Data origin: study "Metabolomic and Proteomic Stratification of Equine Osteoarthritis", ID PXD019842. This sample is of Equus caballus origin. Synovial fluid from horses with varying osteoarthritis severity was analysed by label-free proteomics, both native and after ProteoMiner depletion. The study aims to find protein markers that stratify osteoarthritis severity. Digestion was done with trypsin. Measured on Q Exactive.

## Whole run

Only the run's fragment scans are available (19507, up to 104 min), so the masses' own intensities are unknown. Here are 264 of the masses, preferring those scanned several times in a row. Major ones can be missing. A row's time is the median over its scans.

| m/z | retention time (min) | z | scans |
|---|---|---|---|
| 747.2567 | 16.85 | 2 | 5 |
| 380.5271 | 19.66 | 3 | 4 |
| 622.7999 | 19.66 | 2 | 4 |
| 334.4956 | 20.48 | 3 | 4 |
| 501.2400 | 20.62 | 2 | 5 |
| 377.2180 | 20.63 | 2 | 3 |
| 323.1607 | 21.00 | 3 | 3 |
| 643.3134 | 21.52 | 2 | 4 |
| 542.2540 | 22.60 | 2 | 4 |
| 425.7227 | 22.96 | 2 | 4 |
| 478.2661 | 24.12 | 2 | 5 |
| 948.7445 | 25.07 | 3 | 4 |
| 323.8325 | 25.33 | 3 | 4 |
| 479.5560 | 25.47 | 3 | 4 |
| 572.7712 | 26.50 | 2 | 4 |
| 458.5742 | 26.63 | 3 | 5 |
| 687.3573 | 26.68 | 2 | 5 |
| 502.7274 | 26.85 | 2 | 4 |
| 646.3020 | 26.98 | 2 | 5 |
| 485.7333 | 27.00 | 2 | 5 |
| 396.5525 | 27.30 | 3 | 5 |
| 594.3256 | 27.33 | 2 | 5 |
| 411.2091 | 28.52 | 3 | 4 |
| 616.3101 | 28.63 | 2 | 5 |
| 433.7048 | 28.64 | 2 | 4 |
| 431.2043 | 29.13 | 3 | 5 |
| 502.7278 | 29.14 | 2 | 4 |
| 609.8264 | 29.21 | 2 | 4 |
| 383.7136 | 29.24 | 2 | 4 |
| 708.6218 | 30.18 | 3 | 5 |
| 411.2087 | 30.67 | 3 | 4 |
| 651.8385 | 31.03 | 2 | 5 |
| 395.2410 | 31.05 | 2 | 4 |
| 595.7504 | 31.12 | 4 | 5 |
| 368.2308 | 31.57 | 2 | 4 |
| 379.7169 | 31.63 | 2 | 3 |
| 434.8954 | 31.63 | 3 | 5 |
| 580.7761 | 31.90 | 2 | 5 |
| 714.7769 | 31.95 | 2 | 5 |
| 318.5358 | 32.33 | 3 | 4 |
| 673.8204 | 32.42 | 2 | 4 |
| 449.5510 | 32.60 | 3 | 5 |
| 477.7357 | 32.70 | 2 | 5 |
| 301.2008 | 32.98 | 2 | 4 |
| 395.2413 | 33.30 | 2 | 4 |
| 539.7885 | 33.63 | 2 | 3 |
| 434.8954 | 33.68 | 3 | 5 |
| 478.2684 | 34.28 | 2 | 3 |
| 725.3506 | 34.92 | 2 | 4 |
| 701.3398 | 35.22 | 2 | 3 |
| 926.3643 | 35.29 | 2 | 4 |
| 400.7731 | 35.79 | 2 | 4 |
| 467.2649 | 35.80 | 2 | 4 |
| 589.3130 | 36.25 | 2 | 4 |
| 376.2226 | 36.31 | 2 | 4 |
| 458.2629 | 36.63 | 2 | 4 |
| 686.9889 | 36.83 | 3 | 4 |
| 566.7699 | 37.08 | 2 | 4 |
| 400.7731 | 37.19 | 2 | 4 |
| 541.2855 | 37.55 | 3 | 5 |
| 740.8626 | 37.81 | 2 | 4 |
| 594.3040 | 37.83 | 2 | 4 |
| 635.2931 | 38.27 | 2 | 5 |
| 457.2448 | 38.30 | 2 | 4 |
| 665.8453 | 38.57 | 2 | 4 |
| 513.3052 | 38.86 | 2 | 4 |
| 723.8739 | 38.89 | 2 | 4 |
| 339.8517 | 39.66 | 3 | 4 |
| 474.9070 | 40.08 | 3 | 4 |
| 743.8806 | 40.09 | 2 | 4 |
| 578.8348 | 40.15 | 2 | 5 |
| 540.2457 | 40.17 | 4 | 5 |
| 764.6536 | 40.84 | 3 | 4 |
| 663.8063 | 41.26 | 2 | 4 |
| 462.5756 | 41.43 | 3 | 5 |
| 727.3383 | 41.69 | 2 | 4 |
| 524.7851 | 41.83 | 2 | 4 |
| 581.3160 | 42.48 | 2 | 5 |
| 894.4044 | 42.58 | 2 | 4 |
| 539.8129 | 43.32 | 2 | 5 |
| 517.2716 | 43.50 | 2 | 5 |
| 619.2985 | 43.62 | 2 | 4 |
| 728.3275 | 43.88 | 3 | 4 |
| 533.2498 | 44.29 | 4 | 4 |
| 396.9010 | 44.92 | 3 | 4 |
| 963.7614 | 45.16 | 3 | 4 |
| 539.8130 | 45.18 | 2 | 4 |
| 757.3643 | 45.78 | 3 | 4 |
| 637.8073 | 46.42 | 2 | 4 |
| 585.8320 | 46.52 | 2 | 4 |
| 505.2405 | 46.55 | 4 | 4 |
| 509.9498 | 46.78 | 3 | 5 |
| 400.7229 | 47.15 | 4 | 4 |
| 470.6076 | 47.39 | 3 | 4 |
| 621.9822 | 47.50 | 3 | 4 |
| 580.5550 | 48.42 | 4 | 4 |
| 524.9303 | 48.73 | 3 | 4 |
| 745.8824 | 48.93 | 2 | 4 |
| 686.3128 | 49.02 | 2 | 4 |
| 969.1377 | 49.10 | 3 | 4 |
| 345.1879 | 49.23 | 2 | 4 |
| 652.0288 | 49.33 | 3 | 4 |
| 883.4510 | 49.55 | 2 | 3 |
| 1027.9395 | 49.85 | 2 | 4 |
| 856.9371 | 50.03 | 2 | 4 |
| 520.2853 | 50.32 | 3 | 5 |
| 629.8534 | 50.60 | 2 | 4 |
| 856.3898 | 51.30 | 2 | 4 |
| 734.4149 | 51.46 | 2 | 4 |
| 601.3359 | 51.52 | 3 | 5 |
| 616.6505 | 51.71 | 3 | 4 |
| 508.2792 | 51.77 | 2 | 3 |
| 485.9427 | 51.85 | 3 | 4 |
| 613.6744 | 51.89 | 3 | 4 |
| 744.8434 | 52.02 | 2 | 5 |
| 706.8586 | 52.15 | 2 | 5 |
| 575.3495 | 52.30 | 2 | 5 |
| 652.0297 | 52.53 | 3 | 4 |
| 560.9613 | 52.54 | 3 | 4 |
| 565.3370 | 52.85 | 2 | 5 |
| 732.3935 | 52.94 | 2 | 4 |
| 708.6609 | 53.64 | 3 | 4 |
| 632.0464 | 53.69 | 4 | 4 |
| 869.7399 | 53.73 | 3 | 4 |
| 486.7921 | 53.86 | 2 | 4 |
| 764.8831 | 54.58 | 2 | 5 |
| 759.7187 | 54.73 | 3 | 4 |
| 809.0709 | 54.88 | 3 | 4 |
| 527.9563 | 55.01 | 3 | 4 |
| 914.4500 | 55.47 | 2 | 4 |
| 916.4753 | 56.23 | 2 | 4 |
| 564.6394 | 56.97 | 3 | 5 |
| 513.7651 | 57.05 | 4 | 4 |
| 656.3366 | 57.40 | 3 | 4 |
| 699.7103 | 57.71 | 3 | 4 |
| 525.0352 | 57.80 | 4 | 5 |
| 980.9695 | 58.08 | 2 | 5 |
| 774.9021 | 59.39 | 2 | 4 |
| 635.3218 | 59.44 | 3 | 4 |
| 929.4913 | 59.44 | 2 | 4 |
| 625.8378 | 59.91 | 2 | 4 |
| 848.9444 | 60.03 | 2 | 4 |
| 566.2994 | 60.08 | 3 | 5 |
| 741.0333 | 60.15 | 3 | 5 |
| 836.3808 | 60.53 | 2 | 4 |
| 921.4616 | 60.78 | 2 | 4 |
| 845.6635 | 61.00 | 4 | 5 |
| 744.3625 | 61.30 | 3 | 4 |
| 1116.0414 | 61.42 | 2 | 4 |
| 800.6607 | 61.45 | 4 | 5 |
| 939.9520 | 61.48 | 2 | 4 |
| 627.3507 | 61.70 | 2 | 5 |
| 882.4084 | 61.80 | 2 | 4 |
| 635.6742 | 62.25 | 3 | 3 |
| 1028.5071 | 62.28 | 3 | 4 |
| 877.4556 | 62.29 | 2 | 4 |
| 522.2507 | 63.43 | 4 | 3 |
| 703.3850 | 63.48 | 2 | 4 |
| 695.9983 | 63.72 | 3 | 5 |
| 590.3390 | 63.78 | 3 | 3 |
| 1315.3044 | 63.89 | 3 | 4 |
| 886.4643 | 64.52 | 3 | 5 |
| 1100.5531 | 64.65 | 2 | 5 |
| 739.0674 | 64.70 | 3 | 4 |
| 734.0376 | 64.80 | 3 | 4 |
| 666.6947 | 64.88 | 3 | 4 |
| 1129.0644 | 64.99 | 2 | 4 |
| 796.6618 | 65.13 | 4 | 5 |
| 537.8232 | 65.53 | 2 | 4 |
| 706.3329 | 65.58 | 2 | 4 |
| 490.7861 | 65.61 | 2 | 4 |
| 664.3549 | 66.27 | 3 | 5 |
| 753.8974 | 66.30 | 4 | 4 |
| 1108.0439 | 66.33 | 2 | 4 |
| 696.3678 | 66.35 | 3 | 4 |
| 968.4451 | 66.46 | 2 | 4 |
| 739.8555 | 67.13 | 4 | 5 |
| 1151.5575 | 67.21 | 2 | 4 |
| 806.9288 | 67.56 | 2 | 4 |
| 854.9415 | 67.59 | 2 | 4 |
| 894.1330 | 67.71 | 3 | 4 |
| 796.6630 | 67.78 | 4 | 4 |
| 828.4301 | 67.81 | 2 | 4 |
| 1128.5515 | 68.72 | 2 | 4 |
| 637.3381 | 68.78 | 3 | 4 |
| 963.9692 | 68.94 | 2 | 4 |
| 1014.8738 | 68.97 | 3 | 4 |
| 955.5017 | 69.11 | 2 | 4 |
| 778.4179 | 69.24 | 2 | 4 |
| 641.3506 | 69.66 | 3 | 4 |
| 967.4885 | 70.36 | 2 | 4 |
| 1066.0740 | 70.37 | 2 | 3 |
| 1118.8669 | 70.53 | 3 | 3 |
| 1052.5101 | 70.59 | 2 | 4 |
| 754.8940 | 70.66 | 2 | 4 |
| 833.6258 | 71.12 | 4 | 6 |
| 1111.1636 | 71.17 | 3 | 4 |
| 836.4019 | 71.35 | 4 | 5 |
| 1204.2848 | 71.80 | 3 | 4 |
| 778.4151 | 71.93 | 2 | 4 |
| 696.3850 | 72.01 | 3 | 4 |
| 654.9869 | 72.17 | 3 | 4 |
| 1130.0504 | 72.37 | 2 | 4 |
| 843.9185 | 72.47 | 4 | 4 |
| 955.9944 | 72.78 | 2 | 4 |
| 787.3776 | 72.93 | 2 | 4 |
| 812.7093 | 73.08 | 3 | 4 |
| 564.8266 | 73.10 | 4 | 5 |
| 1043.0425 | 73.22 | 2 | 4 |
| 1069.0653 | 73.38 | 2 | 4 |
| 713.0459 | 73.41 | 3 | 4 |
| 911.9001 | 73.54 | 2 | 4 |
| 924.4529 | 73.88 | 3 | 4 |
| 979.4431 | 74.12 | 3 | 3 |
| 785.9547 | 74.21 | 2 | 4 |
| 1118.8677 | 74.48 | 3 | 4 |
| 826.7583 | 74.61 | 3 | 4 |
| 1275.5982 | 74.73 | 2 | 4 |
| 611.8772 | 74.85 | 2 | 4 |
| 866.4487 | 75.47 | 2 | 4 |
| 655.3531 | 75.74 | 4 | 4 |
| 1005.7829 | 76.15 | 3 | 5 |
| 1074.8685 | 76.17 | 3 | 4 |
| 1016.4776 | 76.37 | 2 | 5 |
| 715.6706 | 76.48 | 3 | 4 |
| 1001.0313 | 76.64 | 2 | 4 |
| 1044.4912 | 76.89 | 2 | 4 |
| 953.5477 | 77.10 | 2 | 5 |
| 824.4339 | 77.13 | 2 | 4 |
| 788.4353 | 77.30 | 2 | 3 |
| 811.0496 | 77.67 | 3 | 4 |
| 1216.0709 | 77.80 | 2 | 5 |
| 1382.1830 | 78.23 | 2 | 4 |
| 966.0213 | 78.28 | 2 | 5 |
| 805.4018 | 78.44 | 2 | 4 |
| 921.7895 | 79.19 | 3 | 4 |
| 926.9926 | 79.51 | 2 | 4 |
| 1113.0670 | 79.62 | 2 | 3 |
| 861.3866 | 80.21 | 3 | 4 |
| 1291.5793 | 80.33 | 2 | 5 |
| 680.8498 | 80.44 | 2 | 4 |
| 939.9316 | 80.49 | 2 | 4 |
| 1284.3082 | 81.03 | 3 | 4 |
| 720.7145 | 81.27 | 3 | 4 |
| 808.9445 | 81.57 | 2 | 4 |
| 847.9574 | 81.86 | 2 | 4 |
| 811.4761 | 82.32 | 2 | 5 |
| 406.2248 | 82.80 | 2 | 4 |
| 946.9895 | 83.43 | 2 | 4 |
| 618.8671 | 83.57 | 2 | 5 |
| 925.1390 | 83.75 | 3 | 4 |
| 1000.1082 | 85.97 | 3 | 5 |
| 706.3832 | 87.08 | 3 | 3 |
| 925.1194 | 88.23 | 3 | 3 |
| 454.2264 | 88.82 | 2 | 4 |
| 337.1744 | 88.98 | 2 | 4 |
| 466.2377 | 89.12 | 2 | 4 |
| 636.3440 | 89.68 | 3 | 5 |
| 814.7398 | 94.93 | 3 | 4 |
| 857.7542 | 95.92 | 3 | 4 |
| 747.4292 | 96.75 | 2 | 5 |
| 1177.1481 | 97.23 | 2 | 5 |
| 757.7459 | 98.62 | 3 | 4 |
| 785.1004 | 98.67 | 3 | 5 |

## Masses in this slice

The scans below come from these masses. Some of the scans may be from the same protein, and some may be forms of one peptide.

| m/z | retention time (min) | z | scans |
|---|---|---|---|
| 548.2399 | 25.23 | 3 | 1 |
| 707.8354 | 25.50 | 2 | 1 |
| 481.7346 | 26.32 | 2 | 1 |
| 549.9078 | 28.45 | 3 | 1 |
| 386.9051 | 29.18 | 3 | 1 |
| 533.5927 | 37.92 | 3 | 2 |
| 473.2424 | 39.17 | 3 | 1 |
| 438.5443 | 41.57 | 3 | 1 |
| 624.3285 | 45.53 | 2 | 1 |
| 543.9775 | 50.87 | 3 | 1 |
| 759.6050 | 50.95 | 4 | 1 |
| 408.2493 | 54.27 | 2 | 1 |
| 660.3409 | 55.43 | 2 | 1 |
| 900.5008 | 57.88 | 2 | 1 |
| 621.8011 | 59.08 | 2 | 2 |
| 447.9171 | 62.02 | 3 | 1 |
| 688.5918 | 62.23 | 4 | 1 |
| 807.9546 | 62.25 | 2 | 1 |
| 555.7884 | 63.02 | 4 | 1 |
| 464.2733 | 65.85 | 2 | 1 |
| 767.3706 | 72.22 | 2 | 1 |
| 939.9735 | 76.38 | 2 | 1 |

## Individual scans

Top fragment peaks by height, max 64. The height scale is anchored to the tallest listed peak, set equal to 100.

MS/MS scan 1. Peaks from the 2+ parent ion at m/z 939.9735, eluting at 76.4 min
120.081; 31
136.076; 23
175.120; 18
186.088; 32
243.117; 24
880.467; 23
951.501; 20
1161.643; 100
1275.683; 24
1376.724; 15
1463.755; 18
Ion assignments:
175.120: y1
880.467: y7
951.501: y8
1161.643: y10
1275.683: y11
1376.724: y12
1463.755: y13
186.088: b2
120.081: imm(F)
Candidates:
1. GQETSTNPIASIFAWTR | 99%
Source protein: isocitrate dehydrogenase (NADP(+)) (IDH1, A0A9L0TM63)

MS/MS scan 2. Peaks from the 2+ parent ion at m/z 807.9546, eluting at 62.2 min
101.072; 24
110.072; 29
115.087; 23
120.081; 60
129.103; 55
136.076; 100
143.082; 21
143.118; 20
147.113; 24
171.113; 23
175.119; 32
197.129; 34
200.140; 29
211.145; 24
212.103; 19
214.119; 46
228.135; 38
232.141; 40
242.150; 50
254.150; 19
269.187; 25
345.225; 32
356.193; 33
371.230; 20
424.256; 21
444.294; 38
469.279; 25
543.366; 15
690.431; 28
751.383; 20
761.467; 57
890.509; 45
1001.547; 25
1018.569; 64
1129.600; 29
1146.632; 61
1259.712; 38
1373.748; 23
Ion assignments:
175.119: y1
232.141: y2
345.225: y3
444.294: y4
543.366: y5
690.431: y6
761.467: y7
890.509: y8
1018.569: y9
1146.632: y10
1259.712: y11
1373.748: y12
143.082: b2
242.150: b3
356.193: b4
469.279: b5
1001.547: y9-NH3
1129.600: y10-NH3
115.087: a2
143.118: internal AV-CO
171.113: internal AV
200.140: internal NL-CO
214.119: internal VN
228.135: internal NL
101.072: imm(Q)
120.081: imm(F)
Candidates:
1. AAVNLQQEAFVVIGR | 99%
Source protein: Phosphoacetylglucosamine mutase (PGM3, A0A9L0T763)

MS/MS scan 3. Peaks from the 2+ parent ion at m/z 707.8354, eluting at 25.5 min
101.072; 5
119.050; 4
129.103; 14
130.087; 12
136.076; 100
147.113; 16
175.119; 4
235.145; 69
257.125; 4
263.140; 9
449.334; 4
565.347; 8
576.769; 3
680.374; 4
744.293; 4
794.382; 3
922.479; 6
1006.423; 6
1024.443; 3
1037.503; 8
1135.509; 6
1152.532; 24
Ion assignments:
147.113: y1
565.347: y4
680.374: y5
922.479: y7
1037.503: y8
1152.532: y9
576.769: y9++
263.140: b2
1006.423: b8
129.103: y1-H2O
130.087: y1-NH3
1135.509: y9-NH3
235.145: a2
101.072: imm(Q)
136.076: imm(Y)
Candidates:
1. YVDDNQDRYVK | 99%
Source protein: Cytosolic non-specific dipeptidase (CNDP2, F7B5P1)

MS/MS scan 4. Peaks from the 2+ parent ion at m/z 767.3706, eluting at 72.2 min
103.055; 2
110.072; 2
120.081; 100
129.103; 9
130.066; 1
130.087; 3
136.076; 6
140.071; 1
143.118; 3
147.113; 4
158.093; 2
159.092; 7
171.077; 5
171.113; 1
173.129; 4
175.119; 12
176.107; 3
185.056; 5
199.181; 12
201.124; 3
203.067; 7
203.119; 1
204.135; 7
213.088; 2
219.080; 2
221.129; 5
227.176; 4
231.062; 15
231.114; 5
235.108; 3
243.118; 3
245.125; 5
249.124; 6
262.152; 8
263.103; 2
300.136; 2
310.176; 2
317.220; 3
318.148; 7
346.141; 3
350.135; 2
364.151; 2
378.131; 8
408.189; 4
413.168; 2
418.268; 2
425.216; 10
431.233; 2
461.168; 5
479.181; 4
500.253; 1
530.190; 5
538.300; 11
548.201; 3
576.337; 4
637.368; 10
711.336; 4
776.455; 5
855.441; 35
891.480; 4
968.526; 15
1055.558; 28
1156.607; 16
Ion assignments:
175.119: y1
262.152: y2
425.216: y3
538.300: y4
637.368: y5
855.441: y7
968.526: y8
1055.558: y9
1156.607: y10
231.062: b2
378.131: b3
479.181: b4
158.093: y1-NH3
245.125: y2-NH3
408.189: y3-NH3
461.168: b4-H2O
548.201: b5-H2O
203.067: a2
350.135: a3
173.129: internal SL-CO
201.124: internal SL
219.080: internal SM
221.129: internal FT-CO
231.114: internal FT-H2O
235.108: internal DF-CO
249.124: internal FT
263.103: internal DF
300.136: internal SMV-H2O
318.148: internal SMV
346.141: internal DFT-H2O
364.151: internal DFT
431.233: internal LSMV
120.081: imm(F)
136.076: imm(Y)
Candidates:
1. DDFTSLSMVLYSR | 99%
Source protein: Vitamin D-binding protein (GC, F6T0P6)
Looks chimeric with: LLDNWDSLGTTLGK/2 at m/z 766.91, with y1 147.113, y2 204.135, b2 227.176, y3 317.220, y4 418.268, y6 576.337, y8 776.455, y9 891.480

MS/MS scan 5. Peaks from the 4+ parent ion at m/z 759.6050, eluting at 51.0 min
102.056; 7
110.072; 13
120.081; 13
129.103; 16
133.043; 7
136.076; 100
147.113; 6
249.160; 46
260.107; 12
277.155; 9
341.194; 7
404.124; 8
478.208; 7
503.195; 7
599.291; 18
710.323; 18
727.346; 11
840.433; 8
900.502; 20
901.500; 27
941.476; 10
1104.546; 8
Ion assignments:
147.113: y1
341.194: y3
599.291: y6
727.346: y7
840.433: y8
941.476: y9
1104.546: y10
277.155: b2
129.103: y1-H2O
710.323: y7-NH3
249.160: a2
102.056: imm(E)
110.072: imm(H)
133.043: imm(C(cam))
136.076: imm(Y)
Candidates:
1. IYGSDEDLC(+57.02)ARPYYEVYTIQGNSHGK | 90%
Source protein: C-type mannose receptor 2 (MRC2, F6SEM5)

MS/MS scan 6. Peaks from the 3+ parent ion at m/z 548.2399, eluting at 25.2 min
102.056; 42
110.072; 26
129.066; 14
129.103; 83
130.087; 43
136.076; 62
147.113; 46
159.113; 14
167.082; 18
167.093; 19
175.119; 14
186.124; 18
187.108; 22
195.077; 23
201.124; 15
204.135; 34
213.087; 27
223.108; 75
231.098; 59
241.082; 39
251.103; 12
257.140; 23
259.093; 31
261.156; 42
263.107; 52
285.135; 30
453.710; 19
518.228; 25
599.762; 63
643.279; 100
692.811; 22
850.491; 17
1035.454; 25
Ion assignments:
147.113: y1
204.135: y2
261.156: y3
453.710: y8++
1035.454: y9
518.228: y9++
599.762: y10++
643.279: y11++
692.811: y12++
259.093: b2
129.103: y1-H2O
130.087: y1-NH3
186.124: y2-H2O
187.108: y2-NH3
241.082: b2-H2O
102.056: a1
231.098: a2
223.108: internal SY-CO
251.103: internal SY
136.076: imm(Y)
Candidates:
1. EEVSYEERAC(+57.02)EGGK | 99%
Source protein: Heme-binding protein 1 (HEBP1, A0A9L0RVR8)

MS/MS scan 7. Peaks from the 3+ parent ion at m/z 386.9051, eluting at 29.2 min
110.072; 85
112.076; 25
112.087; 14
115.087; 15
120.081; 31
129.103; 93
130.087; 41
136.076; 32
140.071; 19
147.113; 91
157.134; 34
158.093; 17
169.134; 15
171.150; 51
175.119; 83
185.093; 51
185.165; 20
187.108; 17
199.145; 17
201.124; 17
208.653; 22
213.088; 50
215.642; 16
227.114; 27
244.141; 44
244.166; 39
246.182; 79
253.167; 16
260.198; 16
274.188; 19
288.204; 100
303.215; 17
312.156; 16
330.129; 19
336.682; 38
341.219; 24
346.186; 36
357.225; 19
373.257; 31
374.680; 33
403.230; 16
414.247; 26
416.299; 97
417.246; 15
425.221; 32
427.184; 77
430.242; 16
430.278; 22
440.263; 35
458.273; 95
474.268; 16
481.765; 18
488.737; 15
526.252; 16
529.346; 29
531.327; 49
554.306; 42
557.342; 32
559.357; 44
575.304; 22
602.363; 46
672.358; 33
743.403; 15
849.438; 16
Ion assignments:
147.113: y1
303.215: y2
416.299: y3
208.653: y3++
531.327: y4
602.363: y5
244.141: b2
357.225: b3
458.273: b4
557.342: b5
743.403: b7
129.103: y1-H2O
130.087: y1-NH3
227.114: b2-NH3
440.263: b4-H2O
430.278: a4
529.346: a5
112.087: imm(R-NH3)
Candidates:
1. SRLTVADIRK | 99%
Source protein: Glucose-6-phosphate 1-dehydrogenase (G6PD, F7DMG5)
Looks chimeric with: VPDVDVK/2 at m/z 386.22, with y2 246.182, b3 312.156, b5 526.252, y5 575.304, y6 672.358

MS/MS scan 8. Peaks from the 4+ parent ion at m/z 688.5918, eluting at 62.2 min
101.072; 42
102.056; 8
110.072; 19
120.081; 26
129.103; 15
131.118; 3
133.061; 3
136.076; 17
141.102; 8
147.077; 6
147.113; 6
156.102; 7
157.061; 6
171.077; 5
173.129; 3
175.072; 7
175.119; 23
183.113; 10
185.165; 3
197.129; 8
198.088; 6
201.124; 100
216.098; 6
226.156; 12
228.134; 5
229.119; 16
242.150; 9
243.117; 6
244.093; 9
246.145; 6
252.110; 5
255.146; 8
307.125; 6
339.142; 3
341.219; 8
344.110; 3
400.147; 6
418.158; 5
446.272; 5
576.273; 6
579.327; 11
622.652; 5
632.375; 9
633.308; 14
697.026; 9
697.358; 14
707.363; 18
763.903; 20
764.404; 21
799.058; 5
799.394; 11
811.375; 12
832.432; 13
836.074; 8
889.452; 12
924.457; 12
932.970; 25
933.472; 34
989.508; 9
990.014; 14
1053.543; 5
Ion assignments:
175.119: y1
579.327: y4
707.363: y11++
763.903: y12++
832.432: y13++
889.452: y14++
932.970: y15++
989.508: y16++
1053.543: y17++
799.058: y20+++
229.119: b2
924.457: y15-NH3++
201.124: a2
147.077: internal SS-CO
157.061: internal SS-H2O
175.072: internal SS
198.088: internal QS-H2O
216.098: internal QS
242.150: internal LQ
244.093: internal DQ
252.110: internal NH
339.142: internal SNH
418.158: internal QSSD
101.072: imm(Q)
102.056: imm(E)
110.072: imm(H)
120.081: imm(F)
136.076: imm(Y)
764.404: y12++ M+1
799.394: y20+++ M+1
933.472: y15++ M+1
990.014: y16++ M+1
Candidates:
1. DLQSSDQLSNHISSLFREDQIYR | 99%
Source protein: Glucose-6-phosphate 1-dehydrogenase (G6PD, F7DMG5)

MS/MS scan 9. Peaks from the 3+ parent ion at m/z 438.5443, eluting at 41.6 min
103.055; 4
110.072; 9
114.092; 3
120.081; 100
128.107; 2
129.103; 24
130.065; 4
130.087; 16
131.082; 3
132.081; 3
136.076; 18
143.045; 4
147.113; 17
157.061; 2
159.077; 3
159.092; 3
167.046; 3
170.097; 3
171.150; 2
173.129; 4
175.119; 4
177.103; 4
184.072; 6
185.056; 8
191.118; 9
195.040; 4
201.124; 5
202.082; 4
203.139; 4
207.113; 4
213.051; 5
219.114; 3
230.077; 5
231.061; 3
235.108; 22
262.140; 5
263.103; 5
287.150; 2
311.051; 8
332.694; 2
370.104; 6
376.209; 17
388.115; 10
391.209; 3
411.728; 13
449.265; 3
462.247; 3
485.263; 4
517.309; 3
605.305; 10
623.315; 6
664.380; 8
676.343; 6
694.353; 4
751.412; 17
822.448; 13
Ion assignments:
147.113: y1
262.140: y2
517.309: y4
664.380: y5
332.694: y5++
751.412: y6
376.209: y6++
822.448: y7
411.728: y7++
485.263: y8++
230.077: b2
129.103: y1-H2O
130.087: y1-NH3
213.051: b2-NH3
202.082: a2
131.082: internal AS-CO
159.077: internal AS
191.118: internal FA-CO
207.113: internal SF-CO
219.114: internal FA
231.061: internal DD
235.108: internal SF
263.103: internal DF
391.209: internal SFR
462.247: internal ASFR
120.081: imm(F)
Candidates:
1. NDDFASFRVDK | 99%
Source protein: Histidine-rich glycoprotein (hrg, A0A915VF08)

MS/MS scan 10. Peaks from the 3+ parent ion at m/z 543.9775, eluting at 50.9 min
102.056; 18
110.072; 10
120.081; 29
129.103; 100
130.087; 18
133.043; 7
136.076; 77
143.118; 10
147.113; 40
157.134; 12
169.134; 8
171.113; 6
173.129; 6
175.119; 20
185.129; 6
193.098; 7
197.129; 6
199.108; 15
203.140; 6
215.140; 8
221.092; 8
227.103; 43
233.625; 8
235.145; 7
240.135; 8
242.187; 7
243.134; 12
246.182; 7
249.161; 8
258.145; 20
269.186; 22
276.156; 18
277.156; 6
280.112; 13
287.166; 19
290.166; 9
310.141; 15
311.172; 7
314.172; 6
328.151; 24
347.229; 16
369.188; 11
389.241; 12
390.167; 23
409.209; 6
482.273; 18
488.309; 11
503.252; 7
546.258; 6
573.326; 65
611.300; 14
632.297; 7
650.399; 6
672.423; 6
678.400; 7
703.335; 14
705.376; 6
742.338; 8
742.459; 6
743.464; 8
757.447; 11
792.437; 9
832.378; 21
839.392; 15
Ion assignments:
147.113: y1
246.182: y2
347.229: y3
573.326: y5
287.166: y5++
757.447: y7
242.187: b2
129.103: y1-H2O
130.087: y1-NH3
310.141: internal PET-H2O
314.172: internal LEA
328.151: internal PET
390.167: internal PEY
503.252: internal PEYL
632.297: internal PEYLE
703.335: internal PEYLEA
102.056: imm(E)
136.076: imm(Y)
Candidates:
1. LKPEYLEALPETVK | 90%
Source protein: Glutathione S-transferase (F6Z2I7)

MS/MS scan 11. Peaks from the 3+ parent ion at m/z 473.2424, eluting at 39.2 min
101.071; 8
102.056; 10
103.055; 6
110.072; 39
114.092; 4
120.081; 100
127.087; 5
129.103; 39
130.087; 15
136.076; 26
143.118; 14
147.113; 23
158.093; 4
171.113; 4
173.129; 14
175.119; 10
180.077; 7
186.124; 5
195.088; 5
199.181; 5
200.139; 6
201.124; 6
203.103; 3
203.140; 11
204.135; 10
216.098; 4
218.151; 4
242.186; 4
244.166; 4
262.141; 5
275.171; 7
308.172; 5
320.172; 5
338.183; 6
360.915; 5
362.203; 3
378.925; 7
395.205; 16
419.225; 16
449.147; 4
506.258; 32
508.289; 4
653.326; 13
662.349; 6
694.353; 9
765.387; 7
Ion assignments:
147.113: y1
218.151: y2
275.171: y3
362.203: y4
419.225: y5
506.258: y6
653.326: y7
201.124: b2
338.183: b3
395.205: b4
508.289: b5
694.353: b7
765.387: b8
129.103: y1-H2O
130.087: y1-NH3
200.139: y2-H2O
320.172: b3-H2O
173.129: a2
143.118: internal GI-CO
171.113: internal GI
195.088: internal HG
216.098: internal SGA
308.172: internal LHG
102.056: imm(E)
110.072: imm(H)
120.081: imm(F)
Candidates:
1. SLHGIEGAFSGSGAK | 99%
Source protein: Cytosolic non-specific dipeptidase (CNDP2, F7B5P1)

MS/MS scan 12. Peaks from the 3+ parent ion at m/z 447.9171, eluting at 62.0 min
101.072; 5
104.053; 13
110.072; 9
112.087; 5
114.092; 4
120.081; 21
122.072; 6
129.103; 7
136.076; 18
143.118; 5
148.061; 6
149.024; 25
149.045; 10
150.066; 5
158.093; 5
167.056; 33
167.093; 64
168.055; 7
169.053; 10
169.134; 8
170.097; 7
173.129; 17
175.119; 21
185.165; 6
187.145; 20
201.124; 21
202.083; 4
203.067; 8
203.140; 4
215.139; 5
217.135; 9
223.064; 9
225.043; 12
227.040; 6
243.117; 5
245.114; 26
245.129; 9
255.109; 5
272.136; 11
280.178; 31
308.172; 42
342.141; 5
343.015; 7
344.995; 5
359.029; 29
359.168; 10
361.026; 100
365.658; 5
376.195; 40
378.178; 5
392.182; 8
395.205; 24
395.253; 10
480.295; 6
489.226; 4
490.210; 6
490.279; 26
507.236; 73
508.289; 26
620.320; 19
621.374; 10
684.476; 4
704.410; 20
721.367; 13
Ion assignments:
175.119: y1
376.195: y3
507.236: y4
620.320: y5
721.367: y6
308.172: b2
395.205: b3
508.289: b4
621.374: b5
158.093: y1-NH3
272.136: y2-NH3
359.168: y3-NH3
489.226: y4-H2O
490.210: y4-NH3
245.114: y4-H2O++
490.279: b4-H2O
704.410: b6-H2O
167.093: a1
280.178: a2
480.295: a4
173.129: internal LS-CO
187.145: internal LT-CO
201.124: internal LS
202.083: internal SN
215.139: internal LT
104.053: imm(M)
110.072: imm(H)
112.087: imm(R-NH3)
Candidates:
1. H(+57.02)LSLLTIMSNR | 50%
2. (+57.02)-HLSLLTIMSNR | 25%
These differ only in where the modification sits.
Source protein: Vitamin D-binding protein (GC, F6T0P6), if the peptide is right

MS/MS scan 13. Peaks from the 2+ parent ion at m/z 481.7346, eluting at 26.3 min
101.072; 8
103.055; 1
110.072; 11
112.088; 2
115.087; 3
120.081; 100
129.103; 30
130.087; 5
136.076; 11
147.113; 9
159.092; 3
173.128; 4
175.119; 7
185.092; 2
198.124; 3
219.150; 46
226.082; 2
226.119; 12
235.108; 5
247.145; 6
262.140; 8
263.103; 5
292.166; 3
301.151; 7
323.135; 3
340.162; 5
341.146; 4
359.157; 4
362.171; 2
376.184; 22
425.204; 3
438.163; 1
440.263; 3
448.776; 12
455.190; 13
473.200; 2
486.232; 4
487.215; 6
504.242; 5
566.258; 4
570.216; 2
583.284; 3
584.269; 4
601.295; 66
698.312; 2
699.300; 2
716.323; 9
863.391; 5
Ion assignments:
147.113: y1
262.140: y2
376.184: y3
504.242: y4
601.295: y5
301.151: y5++
716.323: y6
863.391: y7
247.145: b2
362.171: b3
129.103: y1-H2O
130.087: y1-NH3
359.157: y3-NH3
486.232: y4-H2O
487.215: y4-NH3
583.284: y5-H2O
584.269: y5-NH3
698.312: y6-H2O
699.300: y6-NH3
219.150: a2
198.124: internal PQ-CO
226.119: internal PQ
235.108: internal FD-CO
263.103: internal FD
340.162: internal PQN
341.146: internal DPQ
455.190: internal DPQN
101.072: imm(Q)
120.081: imm(F)
Candidates:
1. VFDPQNDK | 99%
Source protein: Actin-related protein 2/3 complex subunit 3 (ARPC3, F6WE31)

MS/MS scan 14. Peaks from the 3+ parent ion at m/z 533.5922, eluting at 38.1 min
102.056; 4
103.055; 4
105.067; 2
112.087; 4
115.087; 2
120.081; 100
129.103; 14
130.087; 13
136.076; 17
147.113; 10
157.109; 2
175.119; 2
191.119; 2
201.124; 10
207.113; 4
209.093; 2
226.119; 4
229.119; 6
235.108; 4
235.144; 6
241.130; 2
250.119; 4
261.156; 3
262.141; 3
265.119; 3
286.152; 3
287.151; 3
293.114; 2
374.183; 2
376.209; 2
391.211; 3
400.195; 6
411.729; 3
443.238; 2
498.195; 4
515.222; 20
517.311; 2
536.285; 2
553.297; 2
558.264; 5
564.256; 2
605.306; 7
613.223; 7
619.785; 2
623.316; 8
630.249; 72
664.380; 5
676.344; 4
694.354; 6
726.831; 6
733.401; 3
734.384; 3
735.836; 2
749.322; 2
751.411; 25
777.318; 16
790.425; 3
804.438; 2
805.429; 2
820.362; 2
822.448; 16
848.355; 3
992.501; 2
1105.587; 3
Compared with scan 9, the neutral mass is about 285.14 Da heavier. Shared peaks include that scan's y1, y2, y4, y5, y6, y6++, y7 and y7++. Moved by the same mass: scan 9's b2 to 515.222 (b4 here).
Ion assignments:
147.113: y1
262.141: y2
517.311: y4
664.380: y5
751.411: y6
376.209: y6++
822.448: y7
411.729: y7++
286.152: b2
400.195: b3
515.222: b4
630.249: b5
777.318: b6
848.355: b7
619.785: b10++
726.831: b12++
129.103: y1-H2O
130.087: y1-NH3
733.401: y6-H2O
734.384: y6-NH3
804.438: y7-H2O
805.429: y7-NH3
498.195: b4-NH3
613.223: b5-NH3
749.322: a6
820.362: a7
207.113: internal SF-CO
235.108: internal SF
391.211: internal SFR
102.056: imm(E)
112.087: imm(R-NH3)
120.081: imm(F)
Candidates:
1. RENDDFASFRVDK | 99%
Source protein: Histidine-rich glycoprotein (hrg, A0A915VF08)

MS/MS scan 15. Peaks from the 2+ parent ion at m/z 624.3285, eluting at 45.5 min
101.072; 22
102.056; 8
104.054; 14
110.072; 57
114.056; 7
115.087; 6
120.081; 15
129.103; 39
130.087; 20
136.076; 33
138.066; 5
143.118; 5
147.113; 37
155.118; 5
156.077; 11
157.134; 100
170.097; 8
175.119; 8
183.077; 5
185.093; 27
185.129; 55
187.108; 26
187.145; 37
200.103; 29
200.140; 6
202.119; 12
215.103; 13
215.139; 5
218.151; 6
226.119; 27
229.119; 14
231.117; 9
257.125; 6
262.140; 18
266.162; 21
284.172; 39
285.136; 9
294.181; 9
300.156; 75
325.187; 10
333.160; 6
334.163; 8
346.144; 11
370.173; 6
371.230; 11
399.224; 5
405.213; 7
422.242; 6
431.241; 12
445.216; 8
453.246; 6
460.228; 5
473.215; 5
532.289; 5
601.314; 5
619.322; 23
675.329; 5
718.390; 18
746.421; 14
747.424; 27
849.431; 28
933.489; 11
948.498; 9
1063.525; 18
Ion assignments:
147.113: y1
284.172: y2
431.241: y3
532.289: y4
619.322: y5
718.390: y6
849.431: y7
948.498: y8
1063.525: y9
185.129: b2
300.156: b3
399.224: b4
129.103: y1-H2O
130.087: y1-NH3
266.162: y2-H2O
601.314: y5-H2O
157.134: a2
371.230: a4
187.108: internal VS
215.103: internal DV
229.119: internal LD
231.117: internal VM
285.136: internal FH
346.144: internal DVM
445.216: internal DVMV
473.215: internal STFH
104.054: imm(M)
110.072: imm(H)
120.081: imm(F)
Candidates:
1. ALDVMVSTFHK | 99%
Source protein: Protein S100 (S100A4, F6UF75)

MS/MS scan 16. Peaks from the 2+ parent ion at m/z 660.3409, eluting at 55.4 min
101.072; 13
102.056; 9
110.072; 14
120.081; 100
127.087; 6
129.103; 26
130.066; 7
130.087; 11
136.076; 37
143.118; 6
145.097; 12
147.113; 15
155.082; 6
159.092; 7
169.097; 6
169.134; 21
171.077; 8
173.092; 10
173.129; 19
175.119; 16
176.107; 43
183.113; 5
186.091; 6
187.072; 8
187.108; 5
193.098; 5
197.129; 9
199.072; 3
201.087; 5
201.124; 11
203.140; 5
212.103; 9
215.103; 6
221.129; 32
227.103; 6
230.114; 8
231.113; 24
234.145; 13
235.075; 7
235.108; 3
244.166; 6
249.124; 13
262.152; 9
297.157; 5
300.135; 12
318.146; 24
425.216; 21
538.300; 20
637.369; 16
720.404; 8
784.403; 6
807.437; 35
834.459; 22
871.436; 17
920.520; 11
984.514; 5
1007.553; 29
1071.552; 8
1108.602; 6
Relative to scan 4, the neutral mass is about 214.06 Da lighter. Recurring here: that scan's y1, y2, y3, y4 and y5.
Ion assignments:
175.119: y1
262.152: y2
425.216: y3
538.300: y4
637.369: y5
784.403: y6
871.436: y7
984.514: y8
1071.552: y9
249.124: b2
720.404: y6-CH4SO
807.437: y7-CH4SO
920.520: y8-CH4SO
1007.553: y9-CH4SO
1108.602: y10-CH4SO
231.113: b2-H2O
318.146: b3-H2O
221.129: a2
173.129: internal SL-CO
183.113: internal SL-H2O
201.124: internal SL
235.075: internal SM(+15.99)
120.081: imm(F)
136.076: imm(Y)
Candidates:
1. FTSLSM(+15.99)VLYSR | 99%
Source protein: Vitamin D-binding protein (GC, F6T0P6)

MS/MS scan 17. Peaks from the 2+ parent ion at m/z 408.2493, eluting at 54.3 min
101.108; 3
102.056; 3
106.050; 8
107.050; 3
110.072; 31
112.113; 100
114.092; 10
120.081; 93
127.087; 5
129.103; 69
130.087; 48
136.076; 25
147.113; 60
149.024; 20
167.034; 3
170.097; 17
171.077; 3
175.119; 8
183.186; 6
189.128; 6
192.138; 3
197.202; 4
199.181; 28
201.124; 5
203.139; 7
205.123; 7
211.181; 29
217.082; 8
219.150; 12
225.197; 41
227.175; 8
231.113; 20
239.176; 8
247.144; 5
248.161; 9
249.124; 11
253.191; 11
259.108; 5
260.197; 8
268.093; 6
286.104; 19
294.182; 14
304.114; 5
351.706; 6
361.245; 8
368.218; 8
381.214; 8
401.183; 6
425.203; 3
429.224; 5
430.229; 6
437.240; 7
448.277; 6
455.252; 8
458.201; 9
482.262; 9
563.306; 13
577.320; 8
Ion assignments:
147.113: y1
260.197: y2
361.245: y3
448.277: y4
563.306: y5
253.191: b2
368.218: b3
455.252: b4
129.103: y1-H2O
130.087: y1-NH3
437.240: b4-H2O
112.113: a1
225.197: a2
286.104: internal DST-H2O
304.114: internal DST
101.108: imm(K)
Candidates:
1. (+26.02)-ILDSTLK | 90%
Source protein: Vitamin D-binding protein (GC, F6T0P6)

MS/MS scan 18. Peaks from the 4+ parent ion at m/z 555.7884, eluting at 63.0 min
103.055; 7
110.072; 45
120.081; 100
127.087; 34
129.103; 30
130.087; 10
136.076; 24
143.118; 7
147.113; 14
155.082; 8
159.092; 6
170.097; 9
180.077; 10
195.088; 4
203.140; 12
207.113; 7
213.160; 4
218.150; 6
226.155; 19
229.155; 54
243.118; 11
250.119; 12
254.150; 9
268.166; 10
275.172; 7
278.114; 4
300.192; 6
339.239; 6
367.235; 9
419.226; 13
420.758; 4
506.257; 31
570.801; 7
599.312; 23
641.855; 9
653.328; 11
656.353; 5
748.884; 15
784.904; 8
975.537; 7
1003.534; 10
Relative to scan 11, this peptide measures about 802.42 Da heavier. The peaks in common include scan 11's y1, y2, y3, y5 and y7. Moved by the same mass: that scan's b2 to 1003.534 (b8 here).
Ion assignments:
147.113: y1
218.150: y2
275.172: y3
419.226: y5
653.328: y7
1003.534: b8
570.801: b9++
599.312: b10++
748.884: b13++
129.103: y1-H2O
130.087: y1-NH3
975.537: a8
195.088: internal HG
110.072: imm(H)
120.081: imm(F)
136.076: imm(Y)
159.092: imm(W)
Candidates:
1. WRYPSLSLHGIEGAFSGSGAK | 99%
Source protein: Cytosolic non-specific dipeptidase (CNDP2, F7B5P1)

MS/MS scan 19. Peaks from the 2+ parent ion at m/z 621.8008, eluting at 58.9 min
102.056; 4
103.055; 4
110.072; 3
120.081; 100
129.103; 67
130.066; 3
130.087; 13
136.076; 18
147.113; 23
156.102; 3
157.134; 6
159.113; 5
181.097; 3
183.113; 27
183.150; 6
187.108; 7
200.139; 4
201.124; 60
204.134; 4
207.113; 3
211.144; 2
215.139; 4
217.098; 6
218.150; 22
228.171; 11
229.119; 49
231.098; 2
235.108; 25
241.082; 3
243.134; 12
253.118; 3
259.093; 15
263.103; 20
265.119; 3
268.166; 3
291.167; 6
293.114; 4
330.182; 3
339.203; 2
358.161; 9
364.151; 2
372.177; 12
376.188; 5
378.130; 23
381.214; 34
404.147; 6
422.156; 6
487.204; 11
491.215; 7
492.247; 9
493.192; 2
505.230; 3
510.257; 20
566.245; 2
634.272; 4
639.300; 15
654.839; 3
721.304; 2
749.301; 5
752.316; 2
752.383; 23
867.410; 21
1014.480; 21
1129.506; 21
Ion assignments:
147.113: y1
218.150: y2
381.214: y3
510.257: y4
639.300: y5
752.383: y6
867.410: y7
1014.480: y8
1129.506: y9
229.119: b2
376.188: b3
491.215: b4
129.103: y1-H2O
130.087: y1-NH3
200.139: y2-H2O
492.247: y4-H2O
201.124: a2
207.113: internal YA-CO
215.139: internal LE-CO
231.098: internal EE-CO
235.108: internal YA
241.082: internal EE-H2O
243.134: internal LE
259.093: internal EE
263.103: internal DF
265.119: internal EY-CO
293.114: internal EY
358.161: internal DLE
364.151: internal EYA
372.177: internal LEE
378.130: internal DFD
404.147: internal EEY-H2O
422.156: internal EEY
487.204: internal DLEE
493.192: internal EEYA
505.230: internal FDLE
102.056: imm(E)
120.081: imm(F)
136.076: imm(Y)
Candidates:
1. IDFDLEEYAK | 99%
Source protein: Cytosolic non-specific dipeptidase (CNDP2, F7B5P1)

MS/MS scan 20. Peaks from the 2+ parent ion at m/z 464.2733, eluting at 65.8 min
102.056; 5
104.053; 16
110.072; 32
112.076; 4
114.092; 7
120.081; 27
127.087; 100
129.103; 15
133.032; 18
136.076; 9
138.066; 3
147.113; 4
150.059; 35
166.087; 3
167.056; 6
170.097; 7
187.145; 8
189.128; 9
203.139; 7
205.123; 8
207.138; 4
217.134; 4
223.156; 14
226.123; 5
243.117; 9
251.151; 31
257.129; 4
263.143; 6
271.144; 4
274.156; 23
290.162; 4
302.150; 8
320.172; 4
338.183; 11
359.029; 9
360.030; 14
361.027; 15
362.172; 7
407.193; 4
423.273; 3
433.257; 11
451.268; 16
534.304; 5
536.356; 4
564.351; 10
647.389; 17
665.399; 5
Ion assignments:
150.059: y1
263.143: y2
251.151: b2
338.183: b3
451.268: b4
564.351: b5
665.399: b6
320.172: b3-H2O
433.257: b4-H2O
217.134: b4-H2O++
647.389: b6-H2O
223.156: a2
423.273: a4
536.356: a5
104.053: imm(M)
110.072: imm(H)
Candidates:
1. HLSLLTIM | 99%
Source protein: Vitamin D-binding protein (GC, F6T0P6)

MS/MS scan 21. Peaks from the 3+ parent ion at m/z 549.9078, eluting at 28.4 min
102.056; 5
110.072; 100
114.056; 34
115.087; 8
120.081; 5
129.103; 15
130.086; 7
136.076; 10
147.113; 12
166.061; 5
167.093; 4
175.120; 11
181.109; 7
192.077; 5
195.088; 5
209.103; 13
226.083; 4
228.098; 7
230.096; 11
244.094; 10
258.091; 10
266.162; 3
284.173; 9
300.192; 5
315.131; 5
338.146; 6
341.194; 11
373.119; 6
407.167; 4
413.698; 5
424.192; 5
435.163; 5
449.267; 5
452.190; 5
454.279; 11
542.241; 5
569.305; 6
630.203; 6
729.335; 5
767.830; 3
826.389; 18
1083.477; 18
Ion assignments:
147.113: y1
284.173: y2
341.194: y3
454.279: y4
569.305: y5
729.335: y6
826.389: y7
413.698: y7++
1083.477: y9
542.241: y9++
767.830: y13++
114.056: b1
228.098: b2
129.103: y1-H2O
130.086: y1-NH3
266.162: y2-H2O
167.093: internal GH-CO
181.109: internal AH-CO
195.088: internal GH
209.103: internal AH
226.083: internal NE-H2O
230.096: internal PC(+57.02)-CO
244.094: internal NE
258.091: internal PC(+57.02)
315.131: internal NEA
338.146: internal EAH
373.119: internal PC(+57.02)D
452.190: internal NEAH
630.203: internal PC(+57.02)PC(+57.02)D
102.056: imm(E)
110.072: imm(H)
Candidates:
1. (+42.01)-ANEAHPC(+57.02)PC(+57.02)DIGHK | 99%
Source protein: Carboxymethylenebutenolidase homolog (CMBL, F6UL42)

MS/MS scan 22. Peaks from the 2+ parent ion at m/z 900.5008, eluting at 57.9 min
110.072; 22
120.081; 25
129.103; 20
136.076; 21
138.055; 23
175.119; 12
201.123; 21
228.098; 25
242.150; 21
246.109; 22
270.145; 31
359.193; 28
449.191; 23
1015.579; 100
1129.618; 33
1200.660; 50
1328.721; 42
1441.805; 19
Ion assignments:
175.119: y1
1015.579: y9
1129.618: y10
1200.660: y11
1328.721: y12
1441.805: y13
201.123: b2
359.193: b4
270.145: b3-H2O
228.098: internal SSA-H2O
242.150: internal LQ
246.109: internal SSA
Candidates:
1. ISSALQANPSLTELSLR | 90%
Source protein: Ribonuclease inhibitor (RNH1, A0A3Q2GW51)

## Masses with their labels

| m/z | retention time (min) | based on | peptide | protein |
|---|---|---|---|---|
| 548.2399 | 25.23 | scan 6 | EEVSYEERAC(+57.02)EGGK | HEBP1 |
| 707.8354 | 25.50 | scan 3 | YVDDNQDRYVK | CNDP2 |
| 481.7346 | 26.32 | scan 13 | VFDPQNDK | ARPC3 |
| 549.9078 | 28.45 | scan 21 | (+42.01)-ANEAHPC(+57.02)PC(+57.02)DIGHK | CMBL |
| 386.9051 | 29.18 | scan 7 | SRLTVADIRK | G6PD |
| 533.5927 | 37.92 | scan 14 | RENDDFASFRVDK | hrg |
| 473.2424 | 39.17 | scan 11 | SLHGIEGAFSGSGAK | CNDP2 |
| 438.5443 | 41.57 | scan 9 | NDDFASFRVDK | hrg |
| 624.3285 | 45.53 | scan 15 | ALDVMVSTFHK | S100A4 |
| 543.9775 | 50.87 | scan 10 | LKPEYLEALPETVK | Glutathione S-transferase (F6Z2I7) |
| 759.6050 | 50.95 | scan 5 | IYGSDEDLC(+57.02)ARPYYEVYTIQGNSHGK | MRC2 |
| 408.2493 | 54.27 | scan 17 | (+26.02)-ILDSTLK | Vitamin D-binding protein (F6T0P6) |
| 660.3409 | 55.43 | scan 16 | FTSLSM(+15.99)VLYSR | Vitamin D-binding protein (F6T0P6) |
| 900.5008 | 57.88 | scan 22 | ISSALQANPSLTELSLR | RNH1 |
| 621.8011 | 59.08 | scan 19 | IDFDLEEYAK | CNDP2 |
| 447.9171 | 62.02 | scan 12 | H(+57.02)LSLLTIMSNR (only a guess) | Vitamin D-binding protein (F6T0P6), if the peptide is right |
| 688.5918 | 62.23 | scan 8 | DLQSSDQLSNHISSLFREDQIYR | G6PD |
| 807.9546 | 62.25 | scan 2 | AAVNLQQEAFVVIGR | PGM3 |
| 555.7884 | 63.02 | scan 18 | WRYPSLSLHGIEGAFSGSGAK | CNDP2 |
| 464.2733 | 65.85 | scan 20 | HLSLLTIM | Vitamin D-binding protein (F6T0P6) |
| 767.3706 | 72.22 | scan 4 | DDFTSLSMVLYSR | Vitamin D-binding protein (F6T0P6) |
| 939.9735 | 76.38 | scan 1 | GQETSTNPIASIFAWTR | IDH1 |

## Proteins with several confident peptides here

- Scans 3, 11, 18 and 19: 4 peptides of Cytosolic non-specific dipeptidase (CNDP2, F7B5P1). These scans cover residues 10-20, 280-289 and 309-329 of its 475 residues.
- Scans 4, 16, 17 and 20: 4 peptides of Vitamin D-binding protein (GC, F6T0P6). These scans cover residues 52-64, 222-229 and 378-384 of its 488 residues. Scan 12 may belong here too.
- Scans 7 and 8: 2 peptides of Glucose-6-phosphate 1-dehydrogenase (G6PD, F7DMG5). These scans cover residues 113-122 and 216-238 of its 555 residues.
- Scans 9 and 14: 2 peptides of Histidine-rich glycoprotein (hrg, A0A915VF08). These scans cover residues 170-182 of its 509 residues.